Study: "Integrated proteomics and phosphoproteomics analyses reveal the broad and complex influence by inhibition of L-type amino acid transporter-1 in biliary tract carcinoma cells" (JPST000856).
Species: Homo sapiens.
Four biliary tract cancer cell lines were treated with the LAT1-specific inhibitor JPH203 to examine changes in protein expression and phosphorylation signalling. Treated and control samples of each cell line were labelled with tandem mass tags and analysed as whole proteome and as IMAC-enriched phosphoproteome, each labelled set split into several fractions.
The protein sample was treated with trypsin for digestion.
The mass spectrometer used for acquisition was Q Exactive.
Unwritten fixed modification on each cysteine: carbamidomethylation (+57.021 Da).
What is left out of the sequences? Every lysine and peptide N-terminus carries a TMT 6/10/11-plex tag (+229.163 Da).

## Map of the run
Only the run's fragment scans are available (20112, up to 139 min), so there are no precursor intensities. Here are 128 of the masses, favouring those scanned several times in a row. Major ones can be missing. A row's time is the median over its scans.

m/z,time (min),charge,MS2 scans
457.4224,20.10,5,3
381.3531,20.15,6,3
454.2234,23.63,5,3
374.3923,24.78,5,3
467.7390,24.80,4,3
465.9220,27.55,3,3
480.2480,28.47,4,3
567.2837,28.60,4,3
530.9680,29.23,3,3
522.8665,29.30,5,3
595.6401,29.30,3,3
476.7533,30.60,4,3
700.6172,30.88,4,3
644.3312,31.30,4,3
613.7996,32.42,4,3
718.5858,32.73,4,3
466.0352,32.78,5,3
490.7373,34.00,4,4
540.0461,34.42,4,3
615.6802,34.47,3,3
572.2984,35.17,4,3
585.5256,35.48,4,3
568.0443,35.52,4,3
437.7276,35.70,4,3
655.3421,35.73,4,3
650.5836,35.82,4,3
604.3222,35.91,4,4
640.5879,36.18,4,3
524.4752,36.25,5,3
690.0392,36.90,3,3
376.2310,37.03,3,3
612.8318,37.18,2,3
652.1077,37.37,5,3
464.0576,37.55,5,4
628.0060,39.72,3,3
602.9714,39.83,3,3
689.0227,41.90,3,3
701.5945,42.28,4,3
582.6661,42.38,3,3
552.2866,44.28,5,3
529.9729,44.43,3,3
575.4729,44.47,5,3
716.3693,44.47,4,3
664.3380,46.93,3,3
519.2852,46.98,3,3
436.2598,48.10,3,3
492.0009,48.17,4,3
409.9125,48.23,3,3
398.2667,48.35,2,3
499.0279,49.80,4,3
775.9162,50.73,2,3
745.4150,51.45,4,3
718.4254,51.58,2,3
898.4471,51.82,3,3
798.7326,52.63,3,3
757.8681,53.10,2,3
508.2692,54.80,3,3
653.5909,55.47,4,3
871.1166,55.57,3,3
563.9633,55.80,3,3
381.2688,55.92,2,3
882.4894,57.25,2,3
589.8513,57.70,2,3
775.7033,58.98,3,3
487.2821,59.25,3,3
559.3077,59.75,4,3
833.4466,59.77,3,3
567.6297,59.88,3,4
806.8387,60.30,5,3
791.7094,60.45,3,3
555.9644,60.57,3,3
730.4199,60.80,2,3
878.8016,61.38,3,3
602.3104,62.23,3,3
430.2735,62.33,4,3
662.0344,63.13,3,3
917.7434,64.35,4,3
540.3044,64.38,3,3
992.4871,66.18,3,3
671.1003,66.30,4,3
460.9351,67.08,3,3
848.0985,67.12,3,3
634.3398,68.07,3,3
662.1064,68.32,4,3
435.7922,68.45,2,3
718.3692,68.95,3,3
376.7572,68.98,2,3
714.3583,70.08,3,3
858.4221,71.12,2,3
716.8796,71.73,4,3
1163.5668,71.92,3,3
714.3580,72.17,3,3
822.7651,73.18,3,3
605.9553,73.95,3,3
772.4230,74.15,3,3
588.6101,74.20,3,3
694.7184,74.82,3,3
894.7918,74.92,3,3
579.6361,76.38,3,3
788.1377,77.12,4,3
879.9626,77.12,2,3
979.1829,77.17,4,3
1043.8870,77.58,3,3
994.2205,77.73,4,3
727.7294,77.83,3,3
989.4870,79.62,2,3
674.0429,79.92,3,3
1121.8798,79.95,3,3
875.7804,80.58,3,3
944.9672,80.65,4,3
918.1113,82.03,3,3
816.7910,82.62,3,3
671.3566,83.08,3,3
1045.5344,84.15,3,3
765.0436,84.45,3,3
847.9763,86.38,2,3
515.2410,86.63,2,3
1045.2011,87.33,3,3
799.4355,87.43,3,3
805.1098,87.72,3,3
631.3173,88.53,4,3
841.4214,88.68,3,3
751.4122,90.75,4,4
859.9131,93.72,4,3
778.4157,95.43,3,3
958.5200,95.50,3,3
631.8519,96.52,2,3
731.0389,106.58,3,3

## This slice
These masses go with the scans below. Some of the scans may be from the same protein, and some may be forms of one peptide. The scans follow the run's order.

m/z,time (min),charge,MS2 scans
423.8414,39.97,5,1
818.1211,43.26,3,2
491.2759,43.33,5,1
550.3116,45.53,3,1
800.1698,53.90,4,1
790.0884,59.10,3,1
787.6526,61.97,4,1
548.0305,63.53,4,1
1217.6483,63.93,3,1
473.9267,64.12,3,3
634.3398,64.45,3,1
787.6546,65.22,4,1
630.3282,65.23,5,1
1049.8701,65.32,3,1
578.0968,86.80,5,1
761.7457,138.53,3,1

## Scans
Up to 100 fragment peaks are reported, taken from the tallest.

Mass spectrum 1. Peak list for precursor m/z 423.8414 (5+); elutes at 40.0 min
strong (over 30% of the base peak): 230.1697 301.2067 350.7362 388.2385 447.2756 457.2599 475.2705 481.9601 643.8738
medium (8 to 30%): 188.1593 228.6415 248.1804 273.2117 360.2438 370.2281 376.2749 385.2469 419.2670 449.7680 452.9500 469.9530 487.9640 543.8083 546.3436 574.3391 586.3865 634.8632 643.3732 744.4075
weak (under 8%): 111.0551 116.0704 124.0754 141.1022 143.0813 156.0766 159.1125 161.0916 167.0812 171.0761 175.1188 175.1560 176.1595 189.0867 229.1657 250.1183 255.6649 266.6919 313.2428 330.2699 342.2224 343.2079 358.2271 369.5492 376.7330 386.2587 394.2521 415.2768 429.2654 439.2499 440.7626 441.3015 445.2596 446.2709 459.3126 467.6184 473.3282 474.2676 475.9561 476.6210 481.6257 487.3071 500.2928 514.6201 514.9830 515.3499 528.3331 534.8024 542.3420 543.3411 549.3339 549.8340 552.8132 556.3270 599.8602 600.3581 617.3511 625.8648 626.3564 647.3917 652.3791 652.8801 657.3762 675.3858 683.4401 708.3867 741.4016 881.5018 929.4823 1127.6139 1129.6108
Leading candidate: ASSVSTKES[+79.9663]PARK
Match confidence: 90%
Other contenders: ASSVST[+79.9663]KESPARK (5%)
The doubt is over which residue is modified.
Ions assigned under the best match:
161.0916 int. ST-CO
171.0761 int. ST-H2O
189.0867 int. ST
230.1697 tag ion
266.6919 y2^2
273.2117 a1
301.2067 b1
342.2224 y4-NH3^2
350.7362 y4^2
360.2438 a2
370.2281 b2-H2O
376.2749 y1
385.2469 y5-H3PO4^2
388.2385 b2
441.3015 int. TK-H2O
447.2756 a3
449.7680 y6-H3PO4^2
457.2599 b3-H2O
459.3126 int. TK
475.2705 b3
487.3071 int. KE
514.6201 y9^3
515.3499 y2-NH3
546.3436 a4
556.3270 b4-H2O
574.3391 b4
586.3865 y3-NH3
675.3858 int. STKE
683.4401 y4-NH3
744.4075 b6-H2O

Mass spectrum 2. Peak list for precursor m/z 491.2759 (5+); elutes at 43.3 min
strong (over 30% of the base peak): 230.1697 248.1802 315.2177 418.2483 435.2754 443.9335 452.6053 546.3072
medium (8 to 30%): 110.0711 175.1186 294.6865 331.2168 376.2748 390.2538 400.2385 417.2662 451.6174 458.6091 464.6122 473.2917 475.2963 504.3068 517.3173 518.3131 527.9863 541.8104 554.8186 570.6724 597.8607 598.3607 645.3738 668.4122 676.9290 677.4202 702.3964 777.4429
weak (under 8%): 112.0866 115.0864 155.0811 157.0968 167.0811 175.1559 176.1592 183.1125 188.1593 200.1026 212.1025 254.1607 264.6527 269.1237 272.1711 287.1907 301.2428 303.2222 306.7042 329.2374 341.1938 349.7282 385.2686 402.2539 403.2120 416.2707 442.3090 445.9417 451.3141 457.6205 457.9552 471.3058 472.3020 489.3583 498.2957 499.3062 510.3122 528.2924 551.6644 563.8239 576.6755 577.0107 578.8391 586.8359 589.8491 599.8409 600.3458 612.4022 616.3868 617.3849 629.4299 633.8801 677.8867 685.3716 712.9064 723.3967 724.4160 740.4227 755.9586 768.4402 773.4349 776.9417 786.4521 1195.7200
Leading candidate: TSQVGAASAPAKES[+79.9663]PRK
Match confidence: 99%
Ions assigned:
112.0866 imm(R-NH3)
200.1026 int. GAA
230.1697 tag ion
303.2222 a1
306.7042 y3-NH3^2
315.2177 y3^2
331.2168 b1
349.7282 y4-H3PO4^2
376.2748 y1
390.2538 a2
400.2385 b2-H2O
418.2483 b2
518.3131 a3
528.2924 b3-H2O
546.3072 b3
612.4022 y3-NH3
617.3849 a4
629.4299 y3
645.3738 b4
676.9290 y8-H3PO4^2
685.3716 b5-NH3
702.3964 b5
755.9586 y10-H3PO4^2
773.4349 b6

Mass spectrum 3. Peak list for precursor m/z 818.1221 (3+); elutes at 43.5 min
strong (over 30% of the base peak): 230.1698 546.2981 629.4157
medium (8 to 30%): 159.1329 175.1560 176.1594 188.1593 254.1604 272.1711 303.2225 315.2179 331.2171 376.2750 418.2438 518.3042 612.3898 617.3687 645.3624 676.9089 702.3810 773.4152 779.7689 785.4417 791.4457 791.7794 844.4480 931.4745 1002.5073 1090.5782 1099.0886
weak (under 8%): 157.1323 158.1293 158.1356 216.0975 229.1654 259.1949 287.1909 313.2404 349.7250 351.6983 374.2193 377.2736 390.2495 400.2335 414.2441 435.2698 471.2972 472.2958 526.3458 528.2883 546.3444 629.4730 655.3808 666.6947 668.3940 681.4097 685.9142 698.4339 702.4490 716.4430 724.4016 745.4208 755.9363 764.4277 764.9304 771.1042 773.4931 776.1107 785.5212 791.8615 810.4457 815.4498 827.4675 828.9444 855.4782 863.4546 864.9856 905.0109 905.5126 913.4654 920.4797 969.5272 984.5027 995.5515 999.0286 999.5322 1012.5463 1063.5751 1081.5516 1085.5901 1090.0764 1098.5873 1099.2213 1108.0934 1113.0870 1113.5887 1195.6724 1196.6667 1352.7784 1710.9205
The same neutral mass as scan 2, at another charge and at about the same time. Shared peaks include scan 2's b1, y1 and y3^2.
Leading candidate: TSQVGAASAPAKES[+79.9663]PRK
Match confidence: 85%
Ions assigned:
230.1698 tag ion
303.2225 a1
315.2179 y3^2
331.2171 b1
349.7250 y4-H3PO4^2
376.2750 y1
390.2495 a2
755.9363 b12-NH3^2

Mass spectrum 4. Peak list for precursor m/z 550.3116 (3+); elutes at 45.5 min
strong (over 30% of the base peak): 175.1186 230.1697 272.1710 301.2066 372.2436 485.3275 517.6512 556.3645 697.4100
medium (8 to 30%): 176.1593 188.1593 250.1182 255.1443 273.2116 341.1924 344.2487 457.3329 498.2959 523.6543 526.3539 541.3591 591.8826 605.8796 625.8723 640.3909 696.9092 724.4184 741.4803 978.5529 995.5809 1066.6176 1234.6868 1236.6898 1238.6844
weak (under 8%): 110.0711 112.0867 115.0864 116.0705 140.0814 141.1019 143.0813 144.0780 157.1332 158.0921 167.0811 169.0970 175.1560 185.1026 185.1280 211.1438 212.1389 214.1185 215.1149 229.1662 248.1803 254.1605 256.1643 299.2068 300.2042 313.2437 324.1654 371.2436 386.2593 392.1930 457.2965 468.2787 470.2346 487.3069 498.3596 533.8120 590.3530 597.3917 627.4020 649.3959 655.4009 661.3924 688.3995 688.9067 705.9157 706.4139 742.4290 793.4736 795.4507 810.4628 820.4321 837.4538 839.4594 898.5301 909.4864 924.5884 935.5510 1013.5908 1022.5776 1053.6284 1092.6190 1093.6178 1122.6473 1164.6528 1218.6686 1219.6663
Leading candidate: AALAPAKES[+79.9663]PR
Match confidence: 99%
Ions assigned:
112.0867 imm(R-NH3)
141.1019 int. AP-CO
157.1332 int. AL-CO
158.0921 y1-NH3
169.0970 int. AP
175.1186 y1
185.1280 int. AL
230.1697 tag ion
254.1605 y2-H2O
255.1443 y2-NH3
256.1643 int. ALA
272.1710 y2
273.2116 a1
301.2066 b1
341.1924 y3-H3PO4
344.2487 a2
372.2436 b2
457.3329 a3
470.2346 y4-H3PO4
485.3275 b3
487.3069 int. KE
498.2959 y7-H3PO4^2
517.6512 precursor-H3PO4^3
526.3539 int. PAK
533.8120 y8-H3PO4^2
541.3591 b7^2
556.3645 b4
590.3530 y9-H3PO4^2
597.3917 int. APAK
605.8796 b8^2
625.8723 y10-H3PO4^2
640.3909 b9-H3PO4^2
655.4009 int. PAKE
898.5301 y6-H3PO4
995.5809 y7-H3PO4
1066.6176 y8-H3PO4

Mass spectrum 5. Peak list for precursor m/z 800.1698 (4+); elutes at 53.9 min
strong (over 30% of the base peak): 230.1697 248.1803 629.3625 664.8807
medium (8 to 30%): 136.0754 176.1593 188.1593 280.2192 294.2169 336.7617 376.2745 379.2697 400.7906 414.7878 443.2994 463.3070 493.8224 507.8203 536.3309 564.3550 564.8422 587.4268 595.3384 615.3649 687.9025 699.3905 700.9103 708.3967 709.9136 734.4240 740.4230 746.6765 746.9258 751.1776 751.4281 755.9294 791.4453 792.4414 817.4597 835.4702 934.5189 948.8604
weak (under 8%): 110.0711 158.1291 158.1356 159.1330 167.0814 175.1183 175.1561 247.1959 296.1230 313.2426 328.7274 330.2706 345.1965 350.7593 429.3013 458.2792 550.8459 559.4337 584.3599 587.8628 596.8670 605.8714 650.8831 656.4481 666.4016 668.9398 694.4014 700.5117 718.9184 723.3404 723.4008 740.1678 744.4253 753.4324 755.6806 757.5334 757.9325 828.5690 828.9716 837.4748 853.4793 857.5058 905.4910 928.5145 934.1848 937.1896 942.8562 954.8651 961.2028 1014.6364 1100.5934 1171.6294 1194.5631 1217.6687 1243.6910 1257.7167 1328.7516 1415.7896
Leading candidate: KLGAGEGGEASVS[+79.9663]PEKTST[+79.9663]TSK
Match confidence: 45%
Other contenders: KLGAGEGGEASVS[+79.9663]PEKTS[+79.9663]TTSK (40%); KLGAGEGGEASVS[+79.9663]PEKT[+79.9663]STTSK (5%)
The doubt is over which residue is modified.
Ions assigned under the best match:
230.1697 tag ion
294.2169 b1^2
350.7593 b2^2
376.2745 y1
379.2697 b3^2
414.7878 b4^2
443.2994 b5^2
463.3070 y2
507.8203 b6^2
536.3309 b7^2
559.4337 a1
564.3550 y3
564.8422 b8^2
584.3599 int. PEK
587.4268 b1
596.8670 y7-H3PO4^2
629.3625 b9^2
664.8807 b10^2
699.3905 b11-H2O^2
700.5117 b2
708.3967 b11^2
709.9136 y9-H3PO4^2
734.4240 y5-H3PO4
757.5334 b3
757.9325 b12^2
792.4414 b13-H3PO4^2
828.5690 b4
835.4702 y6-H3PO4
905.4910 b15-H3PO4^2
1014.6364 b6
1257.7167 b9
1328.7516 b10
1415.7896 b11

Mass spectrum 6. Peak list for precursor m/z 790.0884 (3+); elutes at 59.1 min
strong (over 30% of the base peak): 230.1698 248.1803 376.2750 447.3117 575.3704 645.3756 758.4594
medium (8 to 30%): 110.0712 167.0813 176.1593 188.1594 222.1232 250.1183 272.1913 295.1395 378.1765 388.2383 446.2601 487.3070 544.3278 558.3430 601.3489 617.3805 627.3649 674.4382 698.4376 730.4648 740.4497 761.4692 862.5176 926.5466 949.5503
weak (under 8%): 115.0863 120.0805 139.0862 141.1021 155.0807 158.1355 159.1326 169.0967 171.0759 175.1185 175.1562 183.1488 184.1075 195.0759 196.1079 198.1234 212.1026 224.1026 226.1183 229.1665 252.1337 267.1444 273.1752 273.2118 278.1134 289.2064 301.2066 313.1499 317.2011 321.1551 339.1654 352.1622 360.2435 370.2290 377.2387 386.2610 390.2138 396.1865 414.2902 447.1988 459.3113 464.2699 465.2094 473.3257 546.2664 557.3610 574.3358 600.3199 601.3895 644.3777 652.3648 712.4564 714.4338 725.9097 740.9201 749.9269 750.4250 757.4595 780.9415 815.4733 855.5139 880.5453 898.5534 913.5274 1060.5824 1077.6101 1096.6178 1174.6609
Leading candidate: SAVGTLPATS[+79.9663]PQSTSVQAK
Match confidence: 80%
Other contenders: SAVGTLPAT[+79.9663]SPQSTSVQAK (20%)
The doubt is over which residue is modified.
Ions assigned under the best match:
141.1021 int. PA-CO
169.0967 int. PA
198.1234 int. PQ-CO
226.1183 int. PQ
230.1698 tag ion
289.2064 a1
295.1395 int. PQS-H2O
313.1499 int. PQS
317.2011 b1
360.2435 a2
370.2290 b2-H2O
376.2750 y1
388.2383 b2
447.3117 y2
459.3113 a3
487.3070 b3
544.3278 b4
557.3610 y3-H2O
558.3430 y3-NH3
575.3704 y3
617.3805 a5
627.3649 b5-H2O
645.3756 b5
674.4382 y4
730.4648 a6
740.4497 b6-H2O
758.4594 b6
761.4692 y5
855.5139 b7
862.5176 y6
898.5534 a8
926.5466 b8
949.5503 y7
1060.5824 y8-NH3
1077.6101 y8
1096.6178 b10-H3PO4
1174.6609 y9

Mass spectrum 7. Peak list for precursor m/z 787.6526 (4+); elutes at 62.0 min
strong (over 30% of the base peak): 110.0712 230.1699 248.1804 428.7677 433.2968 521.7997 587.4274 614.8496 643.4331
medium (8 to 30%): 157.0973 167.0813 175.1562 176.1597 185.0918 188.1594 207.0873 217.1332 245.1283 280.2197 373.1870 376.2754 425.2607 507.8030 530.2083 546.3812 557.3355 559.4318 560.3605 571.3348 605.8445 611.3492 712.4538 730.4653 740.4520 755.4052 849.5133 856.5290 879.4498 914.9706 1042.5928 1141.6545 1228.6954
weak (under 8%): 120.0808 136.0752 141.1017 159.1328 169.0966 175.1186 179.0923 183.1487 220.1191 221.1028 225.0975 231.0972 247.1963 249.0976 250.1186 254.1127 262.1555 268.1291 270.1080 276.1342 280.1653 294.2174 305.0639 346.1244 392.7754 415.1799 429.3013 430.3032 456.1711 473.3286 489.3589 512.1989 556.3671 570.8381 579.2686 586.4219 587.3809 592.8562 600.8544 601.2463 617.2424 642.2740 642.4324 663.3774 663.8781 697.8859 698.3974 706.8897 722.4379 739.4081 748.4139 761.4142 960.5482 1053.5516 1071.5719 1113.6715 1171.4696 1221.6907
Leading candidate: KPGDGEVSPSTEDAPFQHS[+79.9663]PLGK
Match confidence: 99%
Ions assigned:
110.0712 imm(H)
120.0808 imm(F)
141.1017 int. AP-CO
157.0973 int. SP-CO
167.0813 int. SP-H2O
169.0966 int. AP
185.0918 int. SP
217.1332 int. PF-CO
230.1699 tag ion
231.0972 int. TE
245.1283 int. PF
270.1080 int. PGD
276.1342 int. FQ
294.2174 b1^2
305.0639 int. HS[+79.9663]
346.1244 int. TED
373.1870 int. PFQ
376.2754 y1
415.1799 int. PSTE
425.2607 y6-H3PO4^2
428.7677 b4^2
433.2968 y2
456.1711 int. PGDGE
521.7997 b6^2
530.2083 int. PSTED
546.3812 y3
559.4318 a1
571.3348 b7^2
587.4274 b1
601.2463 int. PSTEDA
605.8445 b8-H2O^2
611.3492 y9-H3PO4^2
614.8496 b8^2
643.4331 y4
663.3774 b9^2
663.8781 b9^2 13C
697.8859 b10-H2O^2
706.8897 b10^2
712.4538 y5-H3PO4
748.4139 b11-H2O^2
849.5133 y6-H3PO4
856.5290 b4
879.4498 b13^2
914.9706 b14^2
1042.5928 b6
1113.6715 a7
1141.6545 b7
1221.6907 y9-H3PO4
1228.6954 b8

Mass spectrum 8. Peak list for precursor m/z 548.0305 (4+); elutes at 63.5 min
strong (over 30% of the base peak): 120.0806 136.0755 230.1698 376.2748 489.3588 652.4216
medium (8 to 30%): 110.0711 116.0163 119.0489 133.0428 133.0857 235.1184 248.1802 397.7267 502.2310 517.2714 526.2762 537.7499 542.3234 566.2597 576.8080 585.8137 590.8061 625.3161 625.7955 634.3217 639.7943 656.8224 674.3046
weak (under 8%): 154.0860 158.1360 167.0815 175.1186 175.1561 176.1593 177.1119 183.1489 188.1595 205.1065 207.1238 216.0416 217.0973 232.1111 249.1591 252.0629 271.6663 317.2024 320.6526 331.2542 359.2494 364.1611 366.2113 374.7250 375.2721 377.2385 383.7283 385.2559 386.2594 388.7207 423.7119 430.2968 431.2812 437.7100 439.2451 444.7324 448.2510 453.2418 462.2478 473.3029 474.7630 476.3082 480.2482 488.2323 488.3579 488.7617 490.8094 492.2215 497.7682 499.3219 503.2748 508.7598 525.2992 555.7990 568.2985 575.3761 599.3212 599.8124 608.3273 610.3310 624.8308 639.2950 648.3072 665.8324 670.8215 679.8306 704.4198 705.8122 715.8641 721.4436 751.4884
Leading candidate: SRS[+79.9663]PHEAGFCVYLK
Match confidence: 99%
Ions assigned:
110.0711 imm(H)
120.0806 imm(F)
133.0428 imm(C(cam))
136.0755 imm(Y)
207.1238 int. PH-CO
230.1698 tag ion
235.1184 int. PH
271.6663 b3-H3PO4^2
317.2024 b1
320.6526 b3^2
359.2494 y1-NH3
364.1611 int. PHE
376.2748 y1
388.7207 b5-H3PO4^2
437.7100 b5^2
453.2418 b6-H3PO4^2
473.3029 b2
488.7617 b7-H3PO4^2
489.3588 y2
492.2215 int. PHEAG
502.2310 b6^2
517.2714 y11^3
537.7499 b7^2
542.3234 b3-H3PO4
566.2597 b8^2
590.8061 b9-H3PO4^2
639.7943 b9^2
652.4216 y3
670.8215 b10-H3PO4^2
751.4884 y4

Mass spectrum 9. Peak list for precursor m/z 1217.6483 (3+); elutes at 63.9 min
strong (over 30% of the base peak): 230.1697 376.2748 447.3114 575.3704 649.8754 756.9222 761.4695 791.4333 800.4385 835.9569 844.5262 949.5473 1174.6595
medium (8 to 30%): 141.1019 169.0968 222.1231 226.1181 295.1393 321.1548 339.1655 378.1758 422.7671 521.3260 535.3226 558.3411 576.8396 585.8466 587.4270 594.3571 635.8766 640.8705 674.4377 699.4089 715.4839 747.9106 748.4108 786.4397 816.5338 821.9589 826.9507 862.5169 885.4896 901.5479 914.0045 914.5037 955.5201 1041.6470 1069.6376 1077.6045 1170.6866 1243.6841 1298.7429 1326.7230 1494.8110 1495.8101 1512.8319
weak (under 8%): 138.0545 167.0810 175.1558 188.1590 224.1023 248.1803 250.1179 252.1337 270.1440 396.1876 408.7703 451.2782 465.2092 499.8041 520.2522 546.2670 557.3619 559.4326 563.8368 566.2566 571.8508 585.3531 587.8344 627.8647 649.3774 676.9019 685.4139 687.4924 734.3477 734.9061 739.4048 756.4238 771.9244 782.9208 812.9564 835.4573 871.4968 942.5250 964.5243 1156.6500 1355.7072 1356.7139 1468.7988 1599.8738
Leading candidate: KQEGPATQVDSAVGTLPATS[+79.9663]PQSTSVQAK
Match confidence: 90%
Ions assigned:
141.1019 int. PA-CO
169.0968 int. PA
226.1181 int. PQ
230.1697 tag ion
252.1337 int. PAT-H2O
270.1440 int. PAT
376.2748 y1
422.7671 b3^2
447.3114 y2
451.2782 b4^2
499.8041 b5^2
535.3226 b6^2
557.3619 y3-H2O
558.3411 y3-NH3
559.4326 a1
575.3704 y3
576.8396 b7-H2O^2
585.8466 b7^2
587.4270 b1
587.8344 y9^2
640.8705 b8-H2O^2
649.8754 b8^2
674.4377 y4
687.4924 a2
699.4089 b9^2
715.4839 b2
747.9106 b10-H2O^2
748.4108 b10-NH3^2
756.9222 b10^2
761.4695 y5
791.4333 b11-H2O^2
800.4385 b11^2
816.5338 a3
826.9507 b12-H2O^2
835.9569 b12^2
844.5262 b3
862.5169 y6
885.4896 b13^2
901.5479 b4
914.0045 b14^2
914.5037 b14^2 13C
949.5473 y7
955.5201 b15-H2O^2
964.5243 b15^2
1041.6470 a6
1069.6376 b6
1077.6045 y8
1156.6500 y9-H2O
1170.6866 b7
1174.6595 y9
1243.6841 y10-H3PO4
1298.7429 b8
1495.8101 b10-NH3
1512.8319 b10
1599.8738 b11

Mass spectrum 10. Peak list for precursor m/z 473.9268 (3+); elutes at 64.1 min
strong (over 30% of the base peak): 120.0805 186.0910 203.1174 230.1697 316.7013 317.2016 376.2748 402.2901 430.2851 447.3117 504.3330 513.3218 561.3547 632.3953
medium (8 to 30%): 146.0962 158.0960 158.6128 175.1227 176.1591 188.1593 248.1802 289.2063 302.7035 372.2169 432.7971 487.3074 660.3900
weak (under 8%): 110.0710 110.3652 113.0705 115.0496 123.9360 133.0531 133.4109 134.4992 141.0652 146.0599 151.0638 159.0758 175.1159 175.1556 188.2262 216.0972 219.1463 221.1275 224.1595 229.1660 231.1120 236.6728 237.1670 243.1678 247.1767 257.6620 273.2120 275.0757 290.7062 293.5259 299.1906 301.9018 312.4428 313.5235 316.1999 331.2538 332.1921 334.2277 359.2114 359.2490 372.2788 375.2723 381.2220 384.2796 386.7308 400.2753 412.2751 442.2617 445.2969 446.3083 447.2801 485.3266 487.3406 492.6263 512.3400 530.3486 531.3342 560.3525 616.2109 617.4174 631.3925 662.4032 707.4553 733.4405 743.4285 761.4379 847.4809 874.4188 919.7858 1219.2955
Leading candidate: SLT[+79.9663]FTGGAK
Match confidence: 98%
Ions assigned:
115.0496 int. GG
120.0805 imm(F)
141.0652 int. TG-H2O
159.0758 int. TG
216.0972 int. TGG
224.1595 y2^2
230.1697 tag ion
289.2063 a1
317.2016 b1
359.2490 y1-NH3
376.2748 y1
402.2901 a2
412.2751 b2-H2O
430.2851 b2
447.3117 y2
487.3074 y3-NH3
504.3330 y3
513.3218 b3-H3PO4
561.3547 y4
660.3900 b4-H3PO4
662.4032 y5
761.4379 b5-H3PO4

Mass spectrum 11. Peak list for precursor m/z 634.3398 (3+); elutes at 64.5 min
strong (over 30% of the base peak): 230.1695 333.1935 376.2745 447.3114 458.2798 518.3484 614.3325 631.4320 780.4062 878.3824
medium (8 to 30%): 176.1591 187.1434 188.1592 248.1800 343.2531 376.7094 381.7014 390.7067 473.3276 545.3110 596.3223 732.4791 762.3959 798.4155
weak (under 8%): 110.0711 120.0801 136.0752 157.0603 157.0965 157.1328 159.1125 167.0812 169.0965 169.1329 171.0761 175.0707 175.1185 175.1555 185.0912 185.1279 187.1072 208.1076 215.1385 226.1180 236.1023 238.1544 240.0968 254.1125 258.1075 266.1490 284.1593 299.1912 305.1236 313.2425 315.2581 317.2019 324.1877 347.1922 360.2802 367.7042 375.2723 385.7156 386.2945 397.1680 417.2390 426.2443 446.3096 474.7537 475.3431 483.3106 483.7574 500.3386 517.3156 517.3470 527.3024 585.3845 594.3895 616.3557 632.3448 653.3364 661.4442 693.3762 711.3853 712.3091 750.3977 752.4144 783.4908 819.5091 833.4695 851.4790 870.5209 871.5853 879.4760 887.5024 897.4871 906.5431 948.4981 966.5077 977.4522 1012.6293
Leading candidate: LDSS[+79.9663]PSVSSTLAAK
Match confidence: 95%
Ions assigned:
157.0603 int. SS-H2O
157.0965 int. PS-CO
157.1328 int. LA-CO
159.1125 int. SV-CO
167.0812 int. PS-H2O
169.0965 int. SV-H2O
175.0707 int. SS
185.0912 int. PS
185.1279 int. LA
187.1072 int. SV
187.1434 int. TL-CO
215.1385 int. TL
230.1695 tag ion
266.1490 int. PSV-H2O
284.1593 int. PSV
315.2581 a1
343.2531 b1
376.2745 y1
447.3114 y2
458.2798 b2
500.3386 y3-H2O
517.3156 a3
518.3484 y3
527.3024 b3-H2O
545.3110 b3
614.3325 b4-H3PO4
631.4320 y4
711.3853 b5-H3PO4
712.3091 b4
732.4791 y5
798.4155 b6-H3PO4
819.5091 y6
878.3824 b6-H2O
897.4871 b7-H3PO4
906.5431 y7
977.4522 b7-H2O

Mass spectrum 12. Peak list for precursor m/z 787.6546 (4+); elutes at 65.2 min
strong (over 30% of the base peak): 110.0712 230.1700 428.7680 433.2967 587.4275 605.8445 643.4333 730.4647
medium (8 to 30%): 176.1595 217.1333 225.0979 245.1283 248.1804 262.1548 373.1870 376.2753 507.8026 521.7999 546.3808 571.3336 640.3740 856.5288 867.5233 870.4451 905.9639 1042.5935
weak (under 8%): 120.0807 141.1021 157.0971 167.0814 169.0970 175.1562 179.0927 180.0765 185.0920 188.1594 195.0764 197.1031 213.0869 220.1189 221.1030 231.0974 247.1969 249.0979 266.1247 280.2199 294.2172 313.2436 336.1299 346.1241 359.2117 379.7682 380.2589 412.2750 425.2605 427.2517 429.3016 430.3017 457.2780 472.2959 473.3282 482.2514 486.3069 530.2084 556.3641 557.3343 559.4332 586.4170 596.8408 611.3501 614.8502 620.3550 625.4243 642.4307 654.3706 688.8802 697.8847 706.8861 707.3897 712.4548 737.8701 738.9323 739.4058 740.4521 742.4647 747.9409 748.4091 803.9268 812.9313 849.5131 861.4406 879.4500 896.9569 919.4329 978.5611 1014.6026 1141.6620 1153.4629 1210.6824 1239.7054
Same precursor as scan 7, but 3 min later. A modification may sit on another residue here, which would move the fragments between the two sites. Shared peaks include scan 7's b6, b6^2, b7, b7^2, y1, y2, y3 and y4.
Leading candidate: KPGDGEVS[+79.9663]PSTEDAPFQHSPLGK
Match confidence: 98%
Ions assigned:
110.0712 imm(H)
120.0807 imm(F)
141.1021 int. AP-CO
157.0971 int. PS-CO
167.0814 int. PS-H2O
169.0970 int. AP
185.0920 int. PS
197.1031 int. HS-CO
213.0869 int. TE-H2O
217.1333 int. PF-CO
225.0979 int. HS
230.1700 tag ion
231.0974 int. TE
245.1283 int. PF
266.1247 int. QH
294.2172 b1^2
346.1241 int. TED
373.1870 int. PFQ
376.2753 y1
425.2605 y6-H2O^2
428.7680 b4^2
433.2967 y2
457.2780 b5^2
521.7999 b6^2
530.2084 int. PSTED
546.3808 y3
559.4332 a1
571.3336 b7^2
587.4275 b1
605.8445 b8-H3PO4^2
611.3501 y9-H2O^2
620.3550 y9^2
625.4243 y4-H2O
643.4333 y4
654.3706 b9-H3PO4^2
697.8847 b10-H3PO4^2
712.4548 y5-H2O
730.4647 y5
737.8701 b10-H2O^2
748.4091 b11-H3PO4^2
812.9313 b12-H3PO4^2
849.5131 y6-H2O
856.5288 b4
867.5233 y6
870.4451 b13-H3PO4^2
905.9639 b14-H3PO4^2
919.4329 b13^2
978.5611 y7-NH3
1014.6026 a6
1042.5935 b6
1141.6620 b7
1210.6824 b8-H3PO4
1239.7054 y9

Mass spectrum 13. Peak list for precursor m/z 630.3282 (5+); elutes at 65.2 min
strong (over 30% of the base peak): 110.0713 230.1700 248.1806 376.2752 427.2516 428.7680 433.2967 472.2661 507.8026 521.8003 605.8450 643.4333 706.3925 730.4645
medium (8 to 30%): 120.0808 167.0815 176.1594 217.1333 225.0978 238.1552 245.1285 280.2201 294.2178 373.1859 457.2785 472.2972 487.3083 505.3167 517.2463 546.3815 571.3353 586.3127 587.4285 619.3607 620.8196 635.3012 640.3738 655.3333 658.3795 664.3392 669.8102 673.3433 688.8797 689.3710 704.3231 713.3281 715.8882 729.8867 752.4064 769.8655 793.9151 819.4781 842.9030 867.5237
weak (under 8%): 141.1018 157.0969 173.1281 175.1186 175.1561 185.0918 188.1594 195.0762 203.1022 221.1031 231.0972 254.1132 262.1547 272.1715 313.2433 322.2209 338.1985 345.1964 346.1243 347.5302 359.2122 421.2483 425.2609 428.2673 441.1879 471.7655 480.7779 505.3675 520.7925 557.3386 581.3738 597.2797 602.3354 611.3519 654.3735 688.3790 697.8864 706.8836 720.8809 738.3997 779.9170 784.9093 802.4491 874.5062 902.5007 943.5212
The same neutral mass as scan 12, in a different charge state and at about the same time. The peaks in common include scan 12's b6^2, b7^2, y1, y2, y3, y4, y5 and y6.
Leading candidate: KPGDGEVS[+79.9663]PSTEDAPFQHSPLGK
Match confidence: 99%
Ions assigned:
110.0713 imm(H)
120.0808 imm(F)
230.1700 tag ion
294.2178 b1^2
322.2209 y4^2
346.1243 int. TED
373.1859 int. PFQ
376.2752 y1
425.2609 y6-H2O^2
428.7680 b4^2
433.2967 y2
457.2785 b5^2
521.8003 b6^2
546.3815 y3
571.3353 b7^2
587.4285 b1
597.2797 int. PFQHS
605.8450 b8-H3PO4^2
611.3519 y9-H2O^2
643.4333 y4
654.3735 b9-H3PO4^2
697.8864 b10-H3PO4^2
730.4645 y5
867.5237 y6

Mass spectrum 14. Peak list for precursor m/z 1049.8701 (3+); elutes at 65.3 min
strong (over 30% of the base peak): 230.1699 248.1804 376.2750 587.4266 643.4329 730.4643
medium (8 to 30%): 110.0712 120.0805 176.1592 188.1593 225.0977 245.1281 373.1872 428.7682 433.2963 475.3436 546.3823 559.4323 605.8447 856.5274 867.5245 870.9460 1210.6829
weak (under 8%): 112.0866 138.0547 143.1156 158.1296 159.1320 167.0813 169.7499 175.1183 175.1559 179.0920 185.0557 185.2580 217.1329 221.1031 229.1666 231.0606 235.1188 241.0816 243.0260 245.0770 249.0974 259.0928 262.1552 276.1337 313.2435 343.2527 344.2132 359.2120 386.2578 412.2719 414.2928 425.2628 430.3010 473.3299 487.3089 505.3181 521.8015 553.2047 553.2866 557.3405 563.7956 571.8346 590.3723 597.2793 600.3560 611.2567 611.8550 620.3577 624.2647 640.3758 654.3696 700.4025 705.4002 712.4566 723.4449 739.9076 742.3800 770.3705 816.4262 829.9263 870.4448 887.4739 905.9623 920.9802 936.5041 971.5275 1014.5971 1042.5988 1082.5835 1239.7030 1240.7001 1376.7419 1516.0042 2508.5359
Same neutral mass as scan 12, in a different charge state and at about the same time. Shared peaks include scan 12's y1, y2, y3, y4, y5, y6, y9 and y9^2.
Leading candidate: KPGDGEVS[+79.9663]PSTEDAPFQHSPLGK
Match confidence: 98%
Ions assigned:
110.0712 imm(H)
120.0805 imm(F)
217.1329 int. PF-CO
225.0977 int. HS
230.1699 tag ion
245.0770 int. ED
245.1281 int. PF
276.1337 int. FQ
373.1872 int. PFQ
376.2750 y1
425.2628 y6-H2O^2
428.7682 b4^2
433.2963 y2
521.8015 b6^2
546.3823 y3
559.4323 a1
571.8346 y8^2
587.4266 b1
597.2793 int. PFQHS
605.8447 b8-H3PO4^2
620.3577 y9^2
643.4329 y4
654.3696 b9-H3PO4^2
712.4566 y5-H2O
730.4643 y5
856.5274 b4
867.5245 y6
870.4448 b13-H3PO4^2
870.9460 b13-H3PO4^2 13C
905.9623 b14-H3PO4^2
1014.5971 a6
1042.5988 b6
1210.6829 b8-H3PO4
1239.7030 y9
1240.7001 y9 13C

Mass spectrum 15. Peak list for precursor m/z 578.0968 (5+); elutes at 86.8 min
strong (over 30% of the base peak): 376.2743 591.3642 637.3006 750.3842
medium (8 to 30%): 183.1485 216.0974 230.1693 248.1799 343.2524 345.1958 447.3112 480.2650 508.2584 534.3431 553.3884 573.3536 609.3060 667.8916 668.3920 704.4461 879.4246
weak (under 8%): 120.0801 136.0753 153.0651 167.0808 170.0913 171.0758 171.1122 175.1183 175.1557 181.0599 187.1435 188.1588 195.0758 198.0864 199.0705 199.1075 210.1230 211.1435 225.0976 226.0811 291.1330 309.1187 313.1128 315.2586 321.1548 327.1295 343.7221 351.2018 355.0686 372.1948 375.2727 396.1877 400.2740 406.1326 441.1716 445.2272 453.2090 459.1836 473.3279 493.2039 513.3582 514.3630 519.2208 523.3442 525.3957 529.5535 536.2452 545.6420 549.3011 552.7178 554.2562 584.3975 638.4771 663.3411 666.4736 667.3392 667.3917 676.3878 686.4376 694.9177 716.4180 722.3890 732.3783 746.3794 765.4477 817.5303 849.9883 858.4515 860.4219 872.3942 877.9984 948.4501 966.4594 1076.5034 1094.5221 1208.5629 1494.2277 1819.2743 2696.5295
Leading candidate: DYEIESQNPLAS[+79.9663]PTNTLLGSAK
Match confidence: 80%
Other contenders: DYEIESQNPLASPTNT[+79.9663]LLGSAK (10%); DYEIESQNPLASPT[+79.9663]NTLLGSAK (10%)
The doubt is over which residue is modified.
Ions assigned under the best match:
136.0753 imm(Y)
171.1122 int. LG
183.1485 int. PL-CO
198.0864 int. SQ-H2O
199.1075 int. PT
211.1435 int. PL
216.0974 int. SQ
230.1693 tag ion
343.7221 y5-H2O^2
345.1958 b1
376.2743 y1
447.3112 y2
459.1836 int. ESQN
480.2650 a2
508.2584 b2
534.3431 y3
573.3536 y4-H2O
591.3642 y4
609.3060 a3
637.3006 b3
686.4376 y5-H2O
704.4461 y5
722.3890 a4
732.3783 b4-H2O
750.3842 b4
817.5303 y6
879.4246 b5
948.4501 b6-H2O
966.4594 b6
1076.5034 b7-H2O
1094.5221 b7
1208.5629 b8

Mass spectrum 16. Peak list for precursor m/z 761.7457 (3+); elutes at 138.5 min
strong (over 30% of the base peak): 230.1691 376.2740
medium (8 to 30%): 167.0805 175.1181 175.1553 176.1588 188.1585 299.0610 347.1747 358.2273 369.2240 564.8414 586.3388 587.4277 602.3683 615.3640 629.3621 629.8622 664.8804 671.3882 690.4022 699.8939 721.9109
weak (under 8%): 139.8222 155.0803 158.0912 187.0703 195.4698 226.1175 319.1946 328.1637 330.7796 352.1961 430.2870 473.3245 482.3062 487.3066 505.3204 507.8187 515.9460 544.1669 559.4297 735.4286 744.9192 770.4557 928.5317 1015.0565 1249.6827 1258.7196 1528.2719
Leading candidate: KLGAGEGGEASVS[+79.9663]PEK
Match confidence: 98%
Ions assigned:
230.1691 tag ion
376.2740 y1
487.3066 y2-H2O
505.3204 y2
507.8187 b6^2
559.4297 a1
564.8414 b8^2
587.4277 b1
602.3683 y3
629.3621 b9^2
629.8622 b9^2 13C
664.8804 b10^2
671.3882 y4-H3PO4
770.4557 y5-H3PO4
928.5317 y7-H3PO4

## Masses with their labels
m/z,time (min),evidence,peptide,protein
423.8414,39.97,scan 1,ASSVSTKES[+79.9663]PARK (site uncertain),TCOF1
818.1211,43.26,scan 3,TSQVGAASAPAKES[+79.9663]PRK,TCOF1
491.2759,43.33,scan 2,TSQVGAASAPAKES[+79.9663]PRK,TCOF1
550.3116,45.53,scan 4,AALAPAKES[+79.9663]PR,TCOF1
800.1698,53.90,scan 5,KLGAGEGGEASVS[+79.9663]PEKTST[+79.9663]TSK (site uncertain),TCOF1
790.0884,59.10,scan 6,SAVGTLPATS[+79.9663]PQSTSVQAK (site uncertain),TCOF1
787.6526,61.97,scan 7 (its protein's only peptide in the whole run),KPGDGEVSPSTEDAPFQHS[+79.9663]PLGK,MCM3AP (rests on one peptide)
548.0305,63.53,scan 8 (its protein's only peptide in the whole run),SRS[+79.9663]PHEAGFCVYLK,RBM12 (rests on one peptide)
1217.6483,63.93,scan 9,KQEGPATQVDSAVGTLPATS[+79.9663]PQSTSVQAK,a variant or close relative of TCOF1
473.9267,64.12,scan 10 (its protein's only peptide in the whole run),SLT[+79.9663]FTGGAK,RASSF8 (rests on one peptide)
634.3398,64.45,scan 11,LDSS[+79.9663]PSVSSTLAAK,TCOF1
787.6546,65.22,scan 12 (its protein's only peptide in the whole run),KPGDGEVS[+79.9663]PSTEDAPFQHSPLGK,MCM3AP (rests on one peptide)
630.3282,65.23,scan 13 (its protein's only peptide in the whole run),KPGDGEVS[+79.9663]PSTEDAPFQHSPLGK,MCM3AP (rests on one peptide)
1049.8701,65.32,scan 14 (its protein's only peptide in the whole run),KPGDGEVS[+79.9663]PSTEDAPFQHSPLGK,MCM3AP (rests on one peptide)
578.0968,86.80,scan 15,DYEIESQNPLAS[+79.9663]PTNTLLGSAK (site uncertain),NUFIP2
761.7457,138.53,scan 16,KLGAGEGGEASVS[+79.9663]PEK,TCOF1

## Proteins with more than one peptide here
- Scans 1, 2, 3, 4, 5, 6, 9, 11 and 16: 8 peptides of Treacle protein (TCOF1, Q13428) or of its close relatives.